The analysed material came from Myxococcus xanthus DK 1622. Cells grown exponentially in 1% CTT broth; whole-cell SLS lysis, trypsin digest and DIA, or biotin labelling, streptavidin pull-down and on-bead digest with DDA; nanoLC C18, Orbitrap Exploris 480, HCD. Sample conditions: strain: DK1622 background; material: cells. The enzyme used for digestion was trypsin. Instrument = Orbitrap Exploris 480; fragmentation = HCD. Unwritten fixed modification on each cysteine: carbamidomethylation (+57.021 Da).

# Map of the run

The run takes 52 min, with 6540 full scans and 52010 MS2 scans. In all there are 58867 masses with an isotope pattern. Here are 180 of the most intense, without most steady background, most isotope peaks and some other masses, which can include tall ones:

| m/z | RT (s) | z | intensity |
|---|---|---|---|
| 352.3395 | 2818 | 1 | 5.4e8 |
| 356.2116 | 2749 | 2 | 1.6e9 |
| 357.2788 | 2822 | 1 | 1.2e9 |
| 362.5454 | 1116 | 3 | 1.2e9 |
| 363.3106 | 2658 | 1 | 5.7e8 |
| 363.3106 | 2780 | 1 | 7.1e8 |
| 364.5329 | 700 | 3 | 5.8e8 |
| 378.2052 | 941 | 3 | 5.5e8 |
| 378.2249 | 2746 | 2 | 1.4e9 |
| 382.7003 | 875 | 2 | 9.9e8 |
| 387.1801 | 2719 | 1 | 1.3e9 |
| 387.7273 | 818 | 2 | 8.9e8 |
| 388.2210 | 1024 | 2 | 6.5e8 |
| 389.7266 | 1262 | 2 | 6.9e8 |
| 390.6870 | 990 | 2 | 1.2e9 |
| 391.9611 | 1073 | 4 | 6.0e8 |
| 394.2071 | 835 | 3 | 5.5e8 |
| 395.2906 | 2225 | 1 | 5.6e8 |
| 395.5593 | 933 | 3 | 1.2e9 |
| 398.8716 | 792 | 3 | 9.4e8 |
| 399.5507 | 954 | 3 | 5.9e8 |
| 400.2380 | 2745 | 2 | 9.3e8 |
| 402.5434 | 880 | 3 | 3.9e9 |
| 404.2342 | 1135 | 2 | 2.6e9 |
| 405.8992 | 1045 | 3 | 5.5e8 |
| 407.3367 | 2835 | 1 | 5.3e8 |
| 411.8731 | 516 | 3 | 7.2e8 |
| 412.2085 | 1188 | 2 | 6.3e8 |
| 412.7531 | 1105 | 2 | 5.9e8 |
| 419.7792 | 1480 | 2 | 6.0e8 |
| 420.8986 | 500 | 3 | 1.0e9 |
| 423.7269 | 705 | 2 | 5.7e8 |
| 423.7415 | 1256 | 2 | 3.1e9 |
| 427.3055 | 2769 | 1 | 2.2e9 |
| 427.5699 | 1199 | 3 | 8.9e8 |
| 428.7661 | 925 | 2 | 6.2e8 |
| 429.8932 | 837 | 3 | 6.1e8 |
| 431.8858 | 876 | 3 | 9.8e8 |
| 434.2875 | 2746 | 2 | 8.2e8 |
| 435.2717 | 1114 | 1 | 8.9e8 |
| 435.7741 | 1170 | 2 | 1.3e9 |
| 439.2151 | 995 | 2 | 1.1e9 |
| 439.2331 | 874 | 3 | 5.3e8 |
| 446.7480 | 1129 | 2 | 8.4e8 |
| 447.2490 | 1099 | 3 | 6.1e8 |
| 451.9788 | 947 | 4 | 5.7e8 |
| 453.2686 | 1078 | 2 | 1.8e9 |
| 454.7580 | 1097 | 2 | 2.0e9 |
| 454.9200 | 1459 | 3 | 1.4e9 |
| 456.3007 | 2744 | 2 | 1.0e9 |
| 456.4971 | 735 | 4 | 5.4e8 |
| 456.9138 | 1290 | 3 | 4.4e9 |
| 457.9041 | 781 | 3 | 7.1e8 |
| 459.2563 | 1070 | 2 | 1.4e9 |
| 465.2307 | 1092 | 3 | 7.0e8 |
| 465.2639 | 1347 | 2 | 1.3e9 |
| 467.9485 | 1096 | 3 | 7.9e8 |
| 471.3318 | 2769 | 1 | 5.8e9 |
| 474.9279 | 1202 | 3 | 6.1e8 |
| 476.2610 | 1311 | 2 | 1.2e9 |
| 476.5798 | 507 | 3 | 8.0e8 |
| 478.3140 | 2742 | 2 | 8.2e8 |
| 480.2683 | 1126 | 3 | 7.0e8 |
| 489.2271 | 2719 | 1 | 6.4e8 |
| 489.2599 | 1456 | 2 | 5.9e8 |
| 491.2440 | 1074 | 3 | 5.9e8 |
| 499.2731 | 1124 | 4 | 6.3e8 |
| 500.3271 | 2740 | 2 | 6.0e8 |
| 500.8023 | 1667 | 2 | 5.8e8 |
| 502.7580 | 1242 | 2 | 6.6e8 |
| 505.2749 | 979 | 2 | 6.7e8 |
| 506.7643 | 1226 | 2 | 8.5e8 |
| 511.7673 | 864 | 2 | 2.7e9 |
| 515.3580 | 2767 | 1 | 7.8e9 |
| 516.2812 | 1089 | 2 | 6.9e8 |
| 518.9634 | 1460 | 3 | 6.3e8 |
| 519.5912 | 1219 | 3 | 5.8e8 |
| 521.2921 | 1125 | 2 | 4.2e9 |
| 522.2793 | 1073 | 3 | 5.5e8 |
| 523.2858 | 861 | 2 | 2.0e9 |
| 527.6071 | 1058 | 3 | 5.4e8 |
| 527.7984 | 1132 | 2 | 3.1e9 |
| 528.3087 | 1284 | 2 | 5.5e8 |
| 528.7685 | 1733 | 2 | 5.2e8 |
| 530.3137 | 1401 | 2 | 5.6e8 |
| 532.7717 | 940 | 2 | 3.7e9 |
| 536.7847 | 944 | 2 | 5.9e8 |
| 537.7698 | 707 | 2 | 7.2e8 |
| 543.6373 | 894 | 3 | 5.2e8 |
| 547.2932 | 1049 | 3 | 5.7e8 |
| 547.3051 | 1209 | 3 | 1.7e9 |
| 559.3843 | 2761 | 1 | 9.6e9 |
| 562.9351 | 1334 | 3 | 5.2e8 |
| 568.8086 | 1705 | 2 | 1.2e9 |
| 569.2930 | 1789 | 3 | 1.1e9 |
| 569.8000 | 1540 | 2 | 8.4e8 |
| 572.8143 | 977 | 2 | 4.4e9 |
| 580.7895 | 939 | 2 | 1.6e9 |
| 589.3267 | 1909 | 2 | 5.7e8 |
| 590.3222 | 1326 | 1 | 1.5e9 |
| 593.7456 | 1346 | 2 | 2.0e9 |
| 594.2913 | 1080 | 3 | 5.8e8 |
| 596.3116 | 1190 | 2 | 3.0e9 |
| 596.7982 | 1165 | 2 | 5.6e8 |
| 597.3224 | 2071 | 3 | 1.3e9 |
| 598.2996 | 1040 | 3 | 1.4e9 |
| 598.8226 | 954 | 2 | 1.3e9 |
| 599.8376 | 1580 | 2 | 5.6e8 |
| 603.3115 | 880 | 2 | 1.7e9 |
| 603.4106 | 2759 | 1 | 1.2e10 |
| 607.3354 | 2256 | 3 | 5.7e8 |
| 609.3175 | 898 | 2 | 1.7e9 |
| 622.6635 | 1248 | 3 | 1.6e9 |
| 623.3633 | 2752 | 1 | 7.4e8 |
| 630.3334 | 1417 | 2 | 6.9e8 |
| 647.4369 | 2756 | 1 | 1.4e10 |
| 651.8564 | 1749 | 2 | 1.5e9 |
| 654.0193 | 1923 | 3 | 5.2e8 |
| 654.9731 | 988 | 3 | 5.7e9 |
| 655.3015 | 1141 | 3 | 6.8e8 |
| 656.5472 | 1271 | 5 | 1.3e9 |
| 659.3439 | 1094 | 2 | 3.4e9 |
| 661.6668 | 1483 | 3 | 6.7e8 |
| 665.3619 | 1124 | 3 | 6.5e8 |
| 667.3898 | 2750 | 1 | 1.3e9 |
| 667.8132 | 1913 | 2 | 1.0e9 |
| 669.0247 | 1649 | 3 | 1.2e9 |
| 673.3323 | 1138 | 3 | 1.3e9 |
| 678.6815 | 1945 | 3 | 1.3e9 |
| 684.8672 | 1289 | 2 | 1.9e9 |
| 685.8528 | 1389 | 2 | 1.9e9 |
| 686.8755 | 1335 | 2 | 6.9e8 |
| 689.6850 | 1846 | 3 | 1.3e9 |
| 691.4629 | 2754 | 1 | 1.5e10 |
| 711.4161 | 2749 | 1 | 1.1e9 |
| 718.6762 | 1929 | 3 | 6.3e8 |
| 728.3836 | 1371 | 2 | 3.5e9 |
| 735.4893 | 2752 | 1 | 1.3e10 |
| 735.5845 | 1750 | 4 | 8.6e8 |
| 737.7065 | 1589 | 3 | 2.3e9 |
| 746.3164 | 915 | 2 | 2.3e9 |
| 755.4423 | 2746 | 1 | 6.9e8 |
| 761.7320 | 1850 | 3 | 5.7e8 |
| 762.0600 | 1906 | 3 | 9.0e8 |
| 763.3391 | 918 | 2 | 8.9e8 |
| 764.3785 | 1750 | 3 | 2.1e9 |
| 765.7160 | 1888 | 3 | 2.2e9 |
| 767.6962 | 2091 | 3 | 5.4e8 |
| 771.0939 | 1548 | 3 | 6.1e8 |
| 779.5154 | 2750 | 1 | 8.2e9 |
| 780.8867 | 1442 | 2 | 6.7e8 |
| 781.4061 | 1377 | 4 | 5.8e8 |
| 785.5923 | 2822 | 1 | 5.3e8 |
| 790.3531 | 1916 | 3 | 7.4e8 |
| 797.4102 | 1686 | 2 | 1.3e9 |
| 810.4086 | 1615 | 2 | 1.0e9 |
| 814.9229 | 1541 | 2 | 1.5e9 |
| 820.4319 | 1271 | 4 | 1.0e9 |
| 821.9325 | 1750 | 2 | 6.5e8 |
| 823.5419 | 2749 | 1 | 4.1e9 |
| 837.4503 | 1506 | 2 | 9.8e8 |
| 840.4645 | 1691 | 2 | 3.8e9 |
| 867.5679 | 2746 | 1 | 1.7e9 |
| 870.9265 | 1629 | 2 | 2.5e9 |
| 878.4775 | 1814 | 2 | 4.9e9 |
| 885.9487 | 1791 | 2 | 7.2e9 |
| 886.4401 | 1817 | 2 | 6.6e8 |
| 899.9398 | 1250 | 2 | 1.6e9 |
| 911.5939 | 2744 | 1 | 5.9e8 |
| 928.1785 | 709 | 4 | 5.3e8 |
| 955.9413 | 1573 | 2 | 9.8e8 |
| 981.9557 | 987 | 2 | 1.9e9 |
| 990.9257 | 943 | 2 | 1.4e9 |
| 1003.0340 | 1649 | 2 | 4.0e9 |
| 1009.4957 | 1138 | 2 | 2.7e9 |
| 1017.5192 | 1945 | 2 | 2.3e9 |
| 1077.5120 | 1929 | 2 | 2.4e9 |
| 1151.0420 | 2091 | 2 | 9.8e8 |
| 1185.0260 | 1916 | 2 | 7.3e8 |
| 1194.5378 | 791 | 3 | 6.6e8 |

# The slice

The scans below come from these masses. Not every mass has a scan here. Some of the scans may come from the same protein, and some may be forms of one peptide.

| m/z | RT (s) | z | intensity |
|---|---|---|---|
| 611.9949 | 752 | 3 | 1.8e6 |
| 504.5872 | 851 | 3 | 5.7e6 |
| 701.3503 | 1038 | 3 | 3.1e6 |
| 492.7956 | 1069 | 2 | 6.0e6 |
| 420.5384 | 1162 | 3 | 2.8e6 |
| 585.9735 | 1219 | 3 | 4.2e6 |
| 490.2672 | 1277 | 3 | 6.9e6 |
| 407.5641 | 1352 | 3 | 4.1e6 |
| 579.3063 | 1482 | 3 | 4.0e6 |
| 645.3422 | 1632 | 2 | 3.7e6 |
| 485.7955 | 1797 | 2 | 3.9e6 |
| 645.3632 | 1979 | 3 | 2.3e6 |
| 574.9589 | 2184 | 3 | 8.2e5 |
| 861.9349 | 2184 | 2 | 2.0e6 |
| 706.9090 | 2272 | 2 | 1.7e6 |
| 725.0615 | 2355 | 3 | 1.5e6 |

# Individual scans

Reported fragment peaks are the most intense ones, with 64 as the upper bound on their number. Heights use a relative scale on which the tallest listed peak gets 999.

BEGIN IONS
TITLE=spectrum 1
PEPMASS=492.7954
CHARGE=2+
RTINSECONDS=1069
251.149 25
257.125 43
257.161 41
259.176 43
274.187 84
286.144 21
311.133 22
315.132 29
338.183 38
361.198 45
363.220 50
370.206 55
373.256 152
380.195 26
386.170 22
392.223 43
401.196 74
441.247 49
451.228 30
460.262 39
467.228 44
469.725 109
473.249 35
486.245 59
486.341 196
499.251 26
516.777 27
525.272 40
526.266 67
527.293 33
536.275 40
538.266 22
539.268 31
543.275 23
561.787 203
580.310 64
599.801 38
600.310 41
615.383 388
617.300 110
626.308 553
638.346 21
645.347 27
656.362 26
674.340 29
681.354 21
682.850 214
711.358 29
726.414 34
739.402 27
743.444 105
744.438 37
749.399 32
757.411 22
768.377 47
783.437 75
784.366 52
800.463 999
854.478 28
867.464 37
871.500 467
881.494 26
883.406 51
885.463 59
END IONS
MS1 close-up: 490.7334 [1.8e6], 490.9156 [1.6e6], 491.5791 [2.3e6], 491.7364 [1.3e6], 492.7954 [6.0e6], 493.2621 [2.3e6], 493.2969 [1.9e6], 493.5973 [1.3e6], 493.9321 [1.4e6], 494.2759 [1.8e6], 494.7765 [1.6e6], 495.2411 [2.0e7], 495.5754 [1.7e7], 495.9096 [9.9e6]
What each peak is: 274.19 y2; 373.26 y3; 486.34 y4; 615.38 y5; 743.44 y6; 800.46 y7; 871.50 y8; 370.21 b4; 499.25 b5; 257.16 y2-NH3; 726.41 y6-NH3; 363.22 y6-H2O++; 783.44 y7-NH3; 392.22 y7-NH3++; 854.48 y8-NH3; 257.13 internal-AGQ; 315.13 internal-GQE; 386.17 internal-AGQE
Proposed peptides:
- LAGQEIVVR	possible, 50%
- LAGQELVVR	possible, 50%
Protein: Phenylalanine--tRNA ligase beta subunit (pheT, Q1D6D9)

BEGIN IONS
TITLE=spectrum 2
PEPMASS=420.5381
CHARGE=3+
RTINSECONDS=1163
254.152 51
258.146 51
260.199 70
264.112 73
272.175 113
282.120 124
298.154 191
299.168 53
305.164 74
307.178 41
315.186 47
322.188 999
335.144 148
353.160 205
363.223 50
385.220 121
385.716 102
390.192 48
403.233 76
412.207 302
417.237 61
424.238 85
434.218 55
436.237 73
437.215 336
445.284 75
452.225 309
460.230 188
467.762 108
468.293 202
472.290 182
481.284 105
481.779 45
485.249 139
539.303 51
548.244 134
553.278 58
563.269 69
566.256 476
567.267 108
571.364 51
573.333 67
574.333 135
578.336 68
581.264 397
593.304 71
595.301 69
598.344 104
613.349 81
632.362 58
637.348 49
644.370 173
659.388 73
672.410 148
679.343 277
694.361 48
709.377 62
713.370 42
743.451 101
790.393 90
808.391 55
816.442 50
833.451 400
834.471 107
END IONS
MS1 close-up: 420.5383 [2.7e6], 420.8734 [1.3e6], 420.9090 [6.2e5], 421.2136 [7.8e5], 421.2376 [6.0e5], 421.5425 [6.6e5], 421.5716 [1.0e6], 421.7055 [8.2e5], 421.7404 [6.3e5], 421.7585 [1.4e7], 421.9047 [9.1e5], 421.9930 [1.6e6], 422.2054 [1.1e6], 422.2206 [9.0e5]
What each peak is: 322.19 y2; 437.22 y3; 566.26 y4; 679.34 y5; 808.39 y6; 282.12 b3; 353.16 b4; 452.23 b5; 581.26 b6; 694.36 b7; 412.21 b8++; 305.16 y2-NH3; 548.24 y4-H2O; 264.11 b3-H2O; 335.14 b4-H2O; 434.22 b5-H2O; 258.15 internal-SAV
Proposed peptides:
- GHSAVELEDFR	confident, 99%
Protein: ATPase, AAA family (MXAN_0309, Q1DFI4)

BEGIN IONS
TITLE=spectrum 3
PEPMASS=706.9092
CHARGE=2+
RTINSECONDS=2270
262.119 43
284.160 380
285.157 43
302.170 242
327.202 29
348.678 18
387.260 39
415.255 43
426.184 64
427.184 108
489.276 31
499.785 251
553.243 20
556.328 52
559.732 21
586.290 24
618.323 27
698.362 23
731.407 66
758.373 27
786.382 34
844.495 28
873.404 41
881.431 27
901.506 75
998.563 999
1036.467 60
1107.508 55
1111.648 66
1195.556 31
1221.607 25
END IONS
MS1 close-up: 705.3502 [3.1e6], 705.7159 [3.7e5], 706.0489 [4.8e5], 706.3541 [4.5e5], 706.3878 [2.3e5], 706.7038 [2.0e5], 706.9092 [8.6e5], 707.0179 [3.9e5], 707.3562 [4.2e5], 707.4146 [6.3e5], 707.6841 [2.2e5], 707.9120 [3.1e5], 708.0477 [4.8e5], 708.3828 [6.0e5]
What each peak is: 489.28 y4; 618.32 y5; 731.41 y6; 844.50 y7; 901.51 y8; 998.56 y9; 499.79 y9++; 1111.65 y10; 556.33 y10++; 302.17 b3; 415.26 b4; 284.16 b3-H2O; 387.26 a4
Proposed peptides:
- TSLLPGLLENLSR	confident, 99%
Protein: Phenylalanine--tRNA ligase beta subunit (pheT, Q1D6D9)

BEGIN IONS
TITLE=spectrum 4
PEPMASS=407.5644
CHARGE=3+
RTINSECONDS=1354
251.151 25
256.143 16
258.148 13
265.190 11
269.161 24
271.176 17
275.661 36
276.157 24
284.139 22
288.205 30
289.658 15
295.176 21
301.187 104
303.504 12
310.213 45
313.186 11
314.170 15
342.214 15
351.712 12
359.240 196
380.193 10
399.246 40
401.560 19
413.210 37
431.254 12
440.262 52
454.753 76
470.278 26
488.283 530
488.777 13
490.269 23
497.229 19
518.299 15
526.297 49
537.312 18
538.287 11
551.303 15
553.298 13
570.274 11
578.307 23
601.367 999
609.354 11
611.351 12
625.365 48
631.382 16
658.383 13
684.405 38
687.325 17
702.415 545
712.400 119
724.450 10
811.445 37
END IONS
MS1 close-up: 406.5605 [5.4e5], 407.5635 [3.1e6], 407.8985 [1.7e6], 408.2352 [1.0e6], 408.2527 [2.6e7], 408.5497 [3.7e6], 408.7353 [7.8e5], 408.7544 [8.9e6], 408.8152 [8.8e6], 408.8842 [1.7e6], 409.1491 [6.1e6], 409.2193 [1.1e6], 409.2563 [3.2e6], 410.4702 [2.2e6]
What each peak is: 276.16 y2; 413.21 y3; 526.30 y4; 625.37 y5; 811.45 y6; 454.75 y7++; 303.50 y7+++; 490.27 y8++; 313.19 b3; 258.15 y2-H2O; 295.18 b3-H2O; 578.31 b5-H2O; 401.56 precursor-H2O+++
Proposed peptides:
- QIAPWVLHEK	probable, 90%
Protein: ATPase, AAA family (MXAN_0309, Q1DFI4)

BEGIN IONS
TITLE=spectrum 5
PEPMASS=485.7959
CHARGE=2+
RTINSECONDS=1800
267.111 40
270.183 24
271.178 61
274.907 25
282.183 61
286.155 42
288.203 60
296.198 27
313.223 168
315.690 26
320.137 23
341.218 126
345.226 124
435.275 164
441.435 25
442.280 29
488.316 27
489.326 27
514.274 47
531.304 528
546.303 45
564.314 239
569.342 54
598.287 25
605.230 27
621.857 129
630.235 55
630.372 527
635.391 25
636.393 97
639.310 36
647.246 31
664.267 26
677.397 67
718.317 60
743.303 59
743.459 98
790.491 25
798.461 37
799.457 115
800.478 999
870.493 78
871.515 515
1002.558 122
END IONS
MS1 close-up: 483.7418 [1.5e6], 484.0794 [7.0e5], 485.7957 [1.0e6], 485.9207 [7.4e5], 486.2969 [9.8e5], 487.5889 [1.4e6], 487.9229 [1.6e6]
What each peak is: 288.20 y2; 345.23 y3; 531.30 y4; 630.37 y5; 315.69 y5++; 743.46 y6; 800.48 y7; 871.52 y8; 341.22 b4; 271.18 y2-NH3; 514.27 y4-NH3; 313.22 a4; 270.18 internal-GLV; 286.16 internal-VW
Proposed peptides:
- VAGLVWGLR	confident, 99%
Protein: Phenylalanine--tRNA ligase beta subunit (pheT, Q1D6D9)

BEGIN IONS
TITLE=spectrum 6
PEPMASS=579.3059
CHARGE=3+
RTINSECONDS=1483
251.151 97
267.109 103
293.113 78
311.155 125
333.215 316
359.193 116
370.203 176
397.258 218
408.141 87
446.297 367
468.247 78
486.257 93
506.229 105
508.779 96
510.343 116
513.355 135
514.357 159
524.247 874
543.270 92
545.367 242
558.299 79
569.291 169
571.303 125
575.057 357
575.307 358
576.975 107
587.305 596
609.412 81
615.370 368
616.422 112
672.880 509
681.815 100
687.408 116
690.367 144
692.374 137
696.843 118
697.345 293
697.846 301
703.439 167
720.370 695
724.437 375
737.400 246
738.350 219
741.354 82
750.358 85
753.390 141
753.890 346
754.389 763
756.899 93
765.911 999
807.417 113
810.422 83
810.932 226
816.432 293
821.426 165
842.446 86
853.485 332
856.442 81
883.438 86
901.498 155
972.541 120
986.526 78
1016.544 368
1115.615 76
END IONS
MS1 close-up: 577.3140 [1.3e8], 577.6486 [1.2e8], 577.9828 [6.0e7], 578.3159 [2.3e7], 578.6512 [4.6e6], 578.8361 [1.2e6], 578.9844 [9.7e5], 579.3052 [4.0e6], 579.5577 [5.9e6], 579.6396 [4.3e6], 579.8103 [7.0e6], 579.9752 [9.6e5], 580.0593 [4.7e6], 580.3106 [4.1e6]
What each peak is: 397.26 y3; 510.34 y4; 609.41 y5; 724.44 y6; 853.49 y7; 1016.54 y8; 508.78 y8++; 1115.62 y9; 267.11 b2; 524.25 b5; 311.16 b6++; 720.37 b7; 883.44 b8; 692.37 a7; 408.14 internal-YED
Proposed peptides:
- HELSGPVYEDVIHLK	confident, 99%
Protein: ATPase, AAA family (MXAN_0309, Q1DFI4)
Likely interfering peptide: DLKETPTGEDAREGLSAVISVK (4+), giving 333.22 y3; 446.30 y4; 486.26 b4; 545.37 y5; 587.31 b5; 703.44 y7

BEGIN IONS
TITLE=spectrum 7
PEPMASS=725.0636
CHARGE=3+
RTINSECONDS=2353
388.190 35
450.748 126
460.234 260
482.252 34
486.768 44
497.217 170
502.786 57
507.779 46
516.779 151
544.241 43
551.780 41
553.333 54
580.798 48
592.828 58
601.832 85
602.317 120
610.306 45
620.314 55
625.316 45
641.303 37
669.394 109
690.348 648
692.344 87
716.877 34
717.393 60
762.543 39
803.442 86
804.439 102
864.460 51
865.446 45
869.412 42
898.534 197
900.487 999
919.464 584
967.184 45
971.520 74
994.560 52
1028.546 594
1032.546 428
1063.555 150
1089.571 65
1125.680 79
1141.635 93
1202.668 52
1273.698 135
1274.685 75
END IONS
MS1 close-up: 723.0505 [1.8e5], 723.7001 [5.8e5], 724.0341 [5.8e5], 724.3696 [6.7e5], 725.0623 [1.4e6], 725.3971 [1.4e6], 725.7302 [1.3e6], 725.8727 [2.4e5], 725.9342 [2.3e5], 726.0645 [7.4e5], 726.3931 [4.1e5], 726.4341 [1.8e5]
What each peak is: 690.35 y6; 803.44 y7; 900.49 y8; 450.75 y8++; 971.52 y9; 1028.55 y10; 1141.64 y11; 620.31 b6; 804.44 b8; 919.46 b9; 460.23 b9++; 1032.55 b10; 516.78 b10++; 1202.67 b12; 601.83 b12++; 1273.70 b13; 507.78 b10-H2O++; 592.83 b12-H2O++; 544.24 internal-PSDML
Proposed peptides:
- GHPQLSIADLLGAPLPSDMLK	probable, 90%
Protein: ATPase, AAA family (MXAN_0309, Q1DFI4)

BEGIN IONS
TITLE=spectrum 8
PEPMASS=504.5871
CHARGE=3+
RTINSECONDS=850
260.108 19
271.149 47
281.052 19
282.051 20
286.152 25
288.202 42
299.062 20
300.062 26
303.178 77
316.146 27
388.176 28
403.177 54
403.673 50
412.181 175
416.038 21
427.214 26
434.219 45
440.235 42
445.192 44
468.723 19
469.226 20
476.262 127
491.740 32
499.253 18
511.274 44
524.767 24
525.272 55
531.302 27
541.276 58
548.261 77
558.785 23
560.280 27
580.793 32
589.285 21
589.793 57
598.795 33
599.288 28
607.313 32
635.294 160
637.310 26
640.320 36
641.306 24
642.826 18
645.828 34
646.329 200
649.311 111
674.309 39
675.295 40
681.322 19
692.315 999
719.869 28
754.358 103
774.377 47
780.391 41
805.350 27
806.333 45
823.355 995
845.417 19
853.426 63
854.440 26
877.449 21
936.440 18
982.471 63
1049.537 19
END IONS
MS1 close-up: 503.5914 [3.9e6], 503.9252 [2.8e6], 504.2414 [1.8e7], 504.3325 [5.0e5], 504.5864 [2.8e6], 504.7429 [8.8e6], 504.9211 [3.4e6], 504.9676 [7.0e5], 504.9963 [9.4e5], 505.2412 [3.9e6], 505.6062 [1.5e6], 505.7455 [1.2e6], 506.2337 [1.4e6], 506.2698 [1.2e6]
What each peak is: 303.18 y2; 440.24 y3; 511.27 y4; 640.32 y5; 754.36 y6; 853.43 y7; 427.21 y7++; 982.47 y8; 491.74 y8++; 541.28 y9++; 598.80 y10++; 649.31 y11++; 286.15 y2-NH3; 641.31 b6-H2O; 854.44 b8-H2O
Proposed peptides:
- TLTDVEVNEAHQR	confident, 99%
Protein: Phenylalanine--tRNA ligase beta subunit (pheT, Q1D6D9)
Likely interfering peptide: ALMGSNMQR (2+), giving 434.22 y3; 548.26 y4; 635.29 y5; 692.32 y6; 823.36 y7; 936.44 y8

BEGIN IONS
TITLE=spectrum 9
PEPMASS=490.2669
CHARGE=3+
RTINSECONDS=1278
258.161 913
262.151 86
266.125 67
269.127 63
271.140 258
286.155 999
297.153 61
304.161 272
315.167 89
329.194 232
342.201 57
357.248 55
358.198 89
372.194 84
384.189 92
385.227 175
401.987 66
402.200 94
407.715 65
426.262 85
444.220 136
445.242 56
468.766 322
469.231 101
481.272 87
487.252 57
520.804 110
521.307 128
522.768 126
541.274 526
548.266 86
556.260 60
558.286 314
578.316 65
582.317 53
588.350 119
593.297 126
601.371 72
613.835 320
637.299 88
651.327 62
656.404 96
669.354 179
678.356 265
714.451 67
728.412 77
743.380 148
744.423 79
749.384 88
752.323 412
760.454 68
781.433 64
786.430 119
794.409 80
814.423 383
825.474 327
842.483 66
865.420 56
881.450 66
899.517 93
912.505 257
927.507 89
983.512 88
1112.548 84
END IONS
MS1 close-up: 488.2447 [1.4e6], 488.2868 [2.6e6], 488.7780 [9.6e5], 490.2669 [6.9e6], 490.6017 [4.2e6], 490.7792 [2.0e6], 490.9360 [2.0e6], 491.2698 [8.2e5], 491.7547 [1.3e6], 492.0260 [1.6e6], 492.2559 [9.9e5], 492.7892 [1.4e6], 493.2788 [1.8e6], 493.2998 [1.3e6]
What each peak is: 357.25 y3; 825.47 y7; 912.51 y8; 520.80 y9++; 578.32 y10++; 613.84 y11++; 678.36 y12++; 1112.55 b10; 669.35 y12-H2O++; 548.27 b10-NH3++; 521.31 y9++ isotope
Proposed peptides:
- LEADKSPEELLPK	confident, 99%
Protein: ATPase, AAA family (MXAN_0309, Q1DFI4)

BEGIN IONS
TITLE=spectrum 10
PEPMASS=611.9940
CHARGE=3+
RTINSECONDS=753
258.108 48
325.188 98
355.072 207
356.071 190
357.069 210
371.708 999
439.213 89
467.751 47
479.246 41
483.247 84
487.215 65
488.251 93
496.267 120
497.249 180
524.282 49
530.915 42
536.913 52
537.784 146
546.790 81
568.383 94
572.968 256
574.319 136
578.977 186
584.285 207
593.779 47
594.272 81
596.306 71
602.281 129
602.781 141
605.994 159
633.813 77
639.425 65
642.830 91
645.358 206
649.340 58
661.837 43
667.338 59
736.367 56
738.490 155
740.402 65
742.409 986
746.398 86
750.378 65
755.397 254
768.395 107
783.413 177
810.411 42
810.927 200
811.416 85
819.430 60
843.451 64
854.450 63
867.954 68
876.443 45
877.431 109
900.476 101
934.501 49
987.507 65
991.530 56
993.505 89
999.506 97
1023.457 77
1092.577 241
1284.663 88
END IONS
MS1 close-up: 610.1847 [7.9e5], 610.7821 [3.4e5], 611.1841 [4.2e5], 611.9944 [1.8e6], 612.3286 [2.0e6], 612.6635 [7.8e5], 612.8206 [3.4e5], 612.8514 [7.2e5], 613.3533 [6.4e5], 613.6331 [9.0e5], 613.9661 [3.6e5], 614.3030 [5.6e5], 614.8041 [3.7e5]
What each peak is: 574.32 y5; 645.36 y6; 742.41 y7; 371.71 y7++; 843.45 y8; 900.48 y9; 987.51 y10; 1284.66 y13; 642.83 y13++; 755.40 y15++; 819.43 y16++; 867.95 y17++; 578.98 y17+++; 325.19 b3; 934.50 b9; 467.75 b9++; 991.53 b10; 496.27 b10++; 1092.58 b11; 546.79 b11++; 633.81 y13-H2O++; 746.40 y15-H2O++; 810.41 y16-H2O++; 810.93 y16-NH3++; 537.78 b11-H2O++; 605.99 precursor-H2O+++; 258.11 internal-EQ; 596.31 internal-PAAEQV
Proposed peptides:
- VPQPKPAESGTPAAEQVK	confident, 99%
Protein: Phenylalanine--tRNA ligase beta subunit (pheT, Q1D6D9)

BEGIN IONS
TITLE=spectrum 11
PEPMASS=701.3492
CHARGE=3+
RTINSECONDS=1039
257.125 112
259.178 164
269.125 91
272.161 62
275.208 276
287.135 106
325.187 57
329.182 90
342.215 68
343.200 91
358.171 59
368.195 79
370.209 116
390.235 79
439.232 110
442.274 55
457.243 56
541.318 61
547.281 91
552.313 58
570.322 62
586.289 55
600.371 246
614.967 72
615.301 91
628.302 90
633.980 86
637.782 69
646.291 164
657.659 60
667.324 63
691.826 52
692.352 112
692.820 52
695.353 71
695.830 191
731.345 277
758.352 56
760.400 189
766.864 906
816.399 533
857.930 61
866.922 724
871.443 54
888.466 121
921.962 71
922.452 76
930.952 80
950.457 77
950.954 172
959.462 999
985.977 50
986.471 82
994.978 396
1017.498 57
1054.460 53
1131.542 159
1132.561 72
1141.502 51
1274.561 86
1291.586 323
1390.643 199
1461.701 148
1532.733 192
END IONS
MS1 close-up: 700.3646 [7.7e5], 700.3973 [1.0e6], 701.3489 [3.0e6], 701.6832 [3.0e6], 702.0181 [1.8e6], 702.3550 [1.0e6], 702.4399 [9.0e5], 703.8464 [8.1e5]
What each peak is: 275.21 y2; 390.24 y3; 600.37 y5; 760.40 y6; 888.47 y7; 1017.50 y8; 1131.54 y9; 1291.59 y10; 646.29 y10++; 1390.64 y11; 695.83 y11++; 1461.70 y12; 731.35 y12++; 1532.73 y13; 766.86 y13++; 816.40 y14++; 866.92 y15++; 930.95 y16++; 959.46 y17++; 994.98 y18++; 370.21 b4; 570.32 b6; 871.44 y7-NH3; 1274.56 y10-NH3; 637.78 y10-NH3++; 758.35 y13-NH3++; 950.46 y17-H2O++; 950.95 y17-NH3++; 985.98 y18-H2O++; 986.47 y18-NH3++; 552.31 b6-H2O; 342.22 a4; 695.35 precursor-H2O+++; 257.13 internal-AGQ; 269.13 internal-GQT-H2O; 272.16 internal-TVA; 287.14 internal-GQT; 329.18 internal-QTV; 343.20 internal-TVAA; 358.17 internal-AGQT
Proposed peptides:
- LAGQTVAAVCNEQCPLDKK	confident, 99%
Protein: ATPase, AAA family (MXAN_0309, Q1DFI4)

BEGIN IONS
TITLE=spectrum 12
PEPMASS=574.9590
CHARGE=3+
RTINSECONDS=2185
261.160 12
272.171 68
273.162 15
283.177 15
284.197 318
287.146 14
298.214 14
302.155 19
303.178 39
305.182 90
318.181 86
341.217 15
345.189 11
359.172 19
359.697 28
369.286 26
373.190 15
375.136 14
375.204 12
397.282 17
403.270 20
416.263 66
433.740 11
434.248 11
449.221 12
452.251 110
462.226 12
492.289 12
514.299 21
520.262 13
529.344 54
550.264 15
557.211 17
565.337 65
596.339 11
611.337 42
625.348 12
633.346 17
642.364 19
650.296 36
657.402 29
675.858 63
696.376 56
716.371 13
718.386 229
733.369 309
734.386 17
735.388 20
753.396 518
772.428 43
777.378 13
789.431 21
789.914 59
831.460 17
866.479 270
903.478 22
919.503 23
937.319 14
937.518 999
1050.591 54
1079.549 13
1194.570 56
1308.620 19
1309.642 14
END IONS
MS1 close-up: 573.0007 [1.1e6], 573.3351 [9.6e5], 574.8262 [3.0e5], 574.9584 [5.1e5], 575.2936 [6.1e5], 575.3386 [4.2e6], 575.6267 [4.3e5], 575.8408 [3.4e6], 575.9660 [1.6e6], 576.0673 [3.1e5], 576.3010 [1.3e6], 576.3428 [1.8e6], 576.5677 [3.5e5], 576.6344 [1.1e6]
What each peak is: 303.18 y2; 416.26 y3; 529.34 y4; 657.40 y5; 772.43 y6; 903.48 y7; 1194.57 y10; 1308.62 y11
Proposed peptides:
- AVPFNSGFMDQLLQR	probable, 90%
Protein: ATPase, AAA family (MXAN_0309, Q1DFI4)
Likely interfering peptide: VIALGMLFTGK (2+), giving 284.20 b3; 305.18 y3; 397.28 b4; 452.25 y4; 565.34 y5; 696.38 y6; 753.40 y7; 866.48 y8; 937.52 y9

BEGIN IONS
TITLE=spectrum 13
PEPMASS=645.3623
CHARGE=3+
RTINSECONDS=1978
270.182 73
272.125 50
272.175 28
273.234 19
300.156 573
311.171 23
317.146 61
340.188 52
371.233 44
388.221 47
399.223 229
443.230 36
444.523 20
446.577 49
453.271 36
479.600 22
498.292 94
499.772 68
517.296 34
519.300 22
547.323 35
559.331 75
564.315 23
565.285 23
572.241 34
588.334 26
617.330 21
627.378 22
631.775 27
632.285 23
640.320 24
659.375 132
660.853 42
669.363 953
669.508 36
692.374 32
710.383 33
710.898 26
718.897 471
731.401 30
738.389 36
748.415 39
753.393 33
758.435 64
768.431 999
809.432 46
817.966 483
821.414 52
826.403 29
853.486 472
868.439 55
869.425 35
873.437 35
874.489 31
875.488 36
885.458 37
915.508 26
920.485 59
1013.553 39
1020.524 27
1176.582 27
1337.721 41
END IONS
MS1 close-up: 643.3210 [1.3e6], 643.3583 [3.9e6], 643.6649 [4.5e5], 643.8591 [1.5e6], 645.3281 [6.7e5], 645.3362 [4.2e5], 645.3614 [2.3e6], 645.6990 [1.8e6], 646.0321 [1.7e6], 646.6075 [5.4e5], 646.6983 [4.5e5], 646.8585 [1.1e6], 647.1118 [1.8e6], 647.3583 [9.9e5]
What each peak is: 559.33 y4; 885.46 y7; 443.23 y7++; 499.77 y8++; 1337.72 y11; 669.36 y11++; 718.90 y12++; 768.43 y13++; 817.97 y14++; 853.49 y15++; 300.16 b3; 399.22 b4; 498.29 b5; 660.85 y11-NH3++; 710.38 y12-NH3++; 270.18 internal-AVV; 340.19 internal-PLE; 453.27 internal-PLEL
Proposed peptides:
- DLAVVVPLELPNDEVRR	confident, 99%
Protein: Phenylalanine--tRNA ligase beta subunit (pheT, Q1D6D9)

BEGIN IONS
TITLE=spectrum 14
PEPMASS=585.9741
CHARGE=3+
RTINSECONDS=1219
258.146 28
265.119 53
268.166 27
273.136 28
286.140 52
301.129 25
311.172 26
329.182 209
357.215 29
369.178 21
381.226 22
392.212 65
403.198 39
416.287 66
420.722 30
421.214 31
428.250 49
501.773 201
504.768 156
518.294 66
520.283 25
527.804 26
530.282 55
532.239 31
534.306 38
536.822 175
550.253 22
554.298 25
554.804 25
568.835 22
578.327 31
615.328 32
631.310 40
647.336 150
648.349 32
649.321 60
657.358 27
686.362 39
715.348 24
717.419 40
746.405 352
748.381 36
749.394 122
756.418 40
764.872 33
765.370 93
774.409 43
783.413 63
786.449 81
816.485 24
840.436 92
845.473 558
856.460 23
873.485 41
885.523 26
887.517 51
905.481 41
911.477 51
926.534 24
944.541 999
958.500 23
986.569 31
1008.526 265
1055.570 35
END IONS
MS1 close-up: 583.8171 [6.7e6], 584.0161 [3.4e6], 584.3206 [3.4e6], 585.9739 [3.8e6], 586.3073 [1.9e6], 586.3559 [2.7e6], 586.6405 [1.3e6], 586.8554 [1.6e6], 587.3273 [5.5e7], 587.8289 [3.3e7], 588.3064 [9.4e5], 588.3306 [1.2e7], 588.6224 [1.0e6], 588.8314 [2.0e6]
What each peak is: 381.23 y3; 615.33 y5; 686.36 y6; 783.41 y7; 392.21 y7++; 840.44 y8; 420.72 y8++; 911.48 y9; 1008.53 y10; 504.77 y10++; 554.30 y11++; 286.14 b3; 649.32 b6; 748.38 b7; 631.31 b6-H2O; 258.15 a3; 554.80 y11++ isotope
Proposed peptides:
- VEGVTYVPAGPAAYHPK	confident, 99%
Protein: Phenylalanine--tRNA ligase beta subunit (pheT, Q1D6D9)
Likely interfering peptide: VKGGLSVDIGVK (2+), giving 416.29 y4; 717.42 y7; 887.52 y9; 926.53 b10; 944.54 y10

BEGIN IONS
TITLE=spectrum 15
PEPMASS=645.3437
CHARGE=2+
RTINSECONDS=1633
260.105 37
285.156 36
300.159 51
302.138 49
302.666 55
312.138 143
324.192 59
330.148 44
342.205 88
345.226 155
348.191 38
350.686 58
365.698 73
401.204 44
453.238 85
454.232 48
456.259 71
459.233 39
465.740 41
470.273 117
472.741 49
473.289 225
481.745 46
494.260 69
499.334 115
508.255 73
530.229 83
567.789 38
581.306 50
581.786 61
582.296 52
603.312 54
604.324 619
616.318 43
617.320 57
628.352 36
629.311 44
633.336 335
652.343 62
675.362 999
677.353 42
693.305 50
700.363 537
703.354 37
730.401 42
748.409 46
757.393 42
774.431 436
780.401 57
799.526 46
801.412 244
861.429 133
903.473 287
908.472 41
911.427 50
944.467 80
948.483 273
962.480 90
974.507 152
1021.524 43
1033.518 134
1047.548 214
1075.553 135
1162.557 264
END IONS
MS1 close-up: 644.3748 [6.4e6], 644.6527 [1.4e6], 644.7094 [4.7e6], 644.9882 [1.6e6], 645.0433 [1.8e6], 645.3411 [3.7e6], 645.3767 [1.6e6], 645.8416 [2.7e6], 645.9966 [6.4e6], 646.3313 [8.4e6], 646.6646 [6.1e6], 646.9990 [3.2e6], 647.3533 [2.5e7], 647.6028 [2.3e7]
What each peak is: 603.31 y5; 700.36 y6; 350.69 y6++; 801.41 y7; 948.48 y8; 1047.55 y9; 342.21 b3; 465.74 y8-H2O++; 324.19 b3-H2O; 300.16 internal-GEL; 348.19 internal-VFT
Proposed peptides:
- EIVFTPGELER	probable, 90%
Protein: ATPase, AAA family (MXAN_0309, Q1DFI4)
Likely interfering peptide: GKANVYPMTAEVAMQLGR (3+), giving 345.23 y3; 470.27 b5; 604.32 y5; 633.34 b6; 675.36 y6; 774.43 y7; 861.43 b8; 903.47 y8; 962.48 b9; 974.51 y9; 1033.52 b10; 1075.55 y10; 1162.56 b11

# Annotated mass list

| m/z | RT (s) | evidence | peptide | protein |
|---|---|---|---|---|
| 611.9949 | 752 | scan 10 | VPQPKPAESGTPAAEQVK | pheT |
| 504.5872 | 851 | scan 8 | TLTDVEVNEAHQR | pheT |
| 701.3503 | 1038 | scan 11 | LAGQTVAAVCNEQCPLDKK | ATPase, AAA family (Q1DFI4) |
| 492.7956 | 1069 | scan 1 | LAGQEIVVR (I or L uncertain) | pheT |
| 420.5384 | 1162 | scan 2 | GHSAVELEDFR | ATPase, AAA family (Q1DFI4) |
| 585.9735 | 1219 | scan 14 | VEGVTYVPAGPAAYHPK | pheT |
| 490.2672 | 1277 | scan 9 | LEADKSPEELLPK | ATPase, AAA family (Q1DFI4) |
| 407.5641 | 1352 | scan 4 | QIAPWVLHEK | ATPase, AAA family (Q1DFI4) |
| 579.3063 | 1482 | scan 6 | HELSGPVYEDVIHLK | ATPase, AAA family (Q1DFI4) |
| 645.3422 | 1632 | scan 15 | EIVFTPGELER | ATPase, AAA family (Q1DFI4) |
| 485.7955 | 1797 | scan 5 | VAGLVWGLR | pheT |
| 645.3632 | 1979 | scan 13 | DLAVVVPLELPNDEVRR | pheT |
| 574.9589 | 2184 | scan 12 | AVPFNSGFMDQLLQR | ATPase, AAA family (Q1DFI4) |
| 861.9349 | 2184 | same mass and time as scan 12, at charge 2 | AVPFNSGFMDQLLQR | ATPase, AAA family (Q1DFI4) |
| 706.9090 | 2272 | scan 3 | TSLLPGLLENLSR | pheT |
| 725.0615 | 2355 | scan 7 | GHPQLSIADLLGAPLPSDMLK | ATPase, AAA family (Q1DFI4) |

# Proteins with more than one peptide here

- Scans 1, 3, 5, 8, 10, 13 and 14: 7 peptides of Phenylalanine--tRNA ligase beta subunit (pheT, Q1D6D9). These scans cover residues 200-217, 284-292, 559-571, 609-617, 648-664, 729-745 and 788-800 of its 815 residues.
- Scans 2, 4, 6, 7, 9, 11, 12 and 15: 8 peptides of ATPase, AAA family (MXAN_0309, Q1DFI4). These scans cover residues 132-152, 240-278, 323-341, 372-392 and 476-490 of its 511 residues.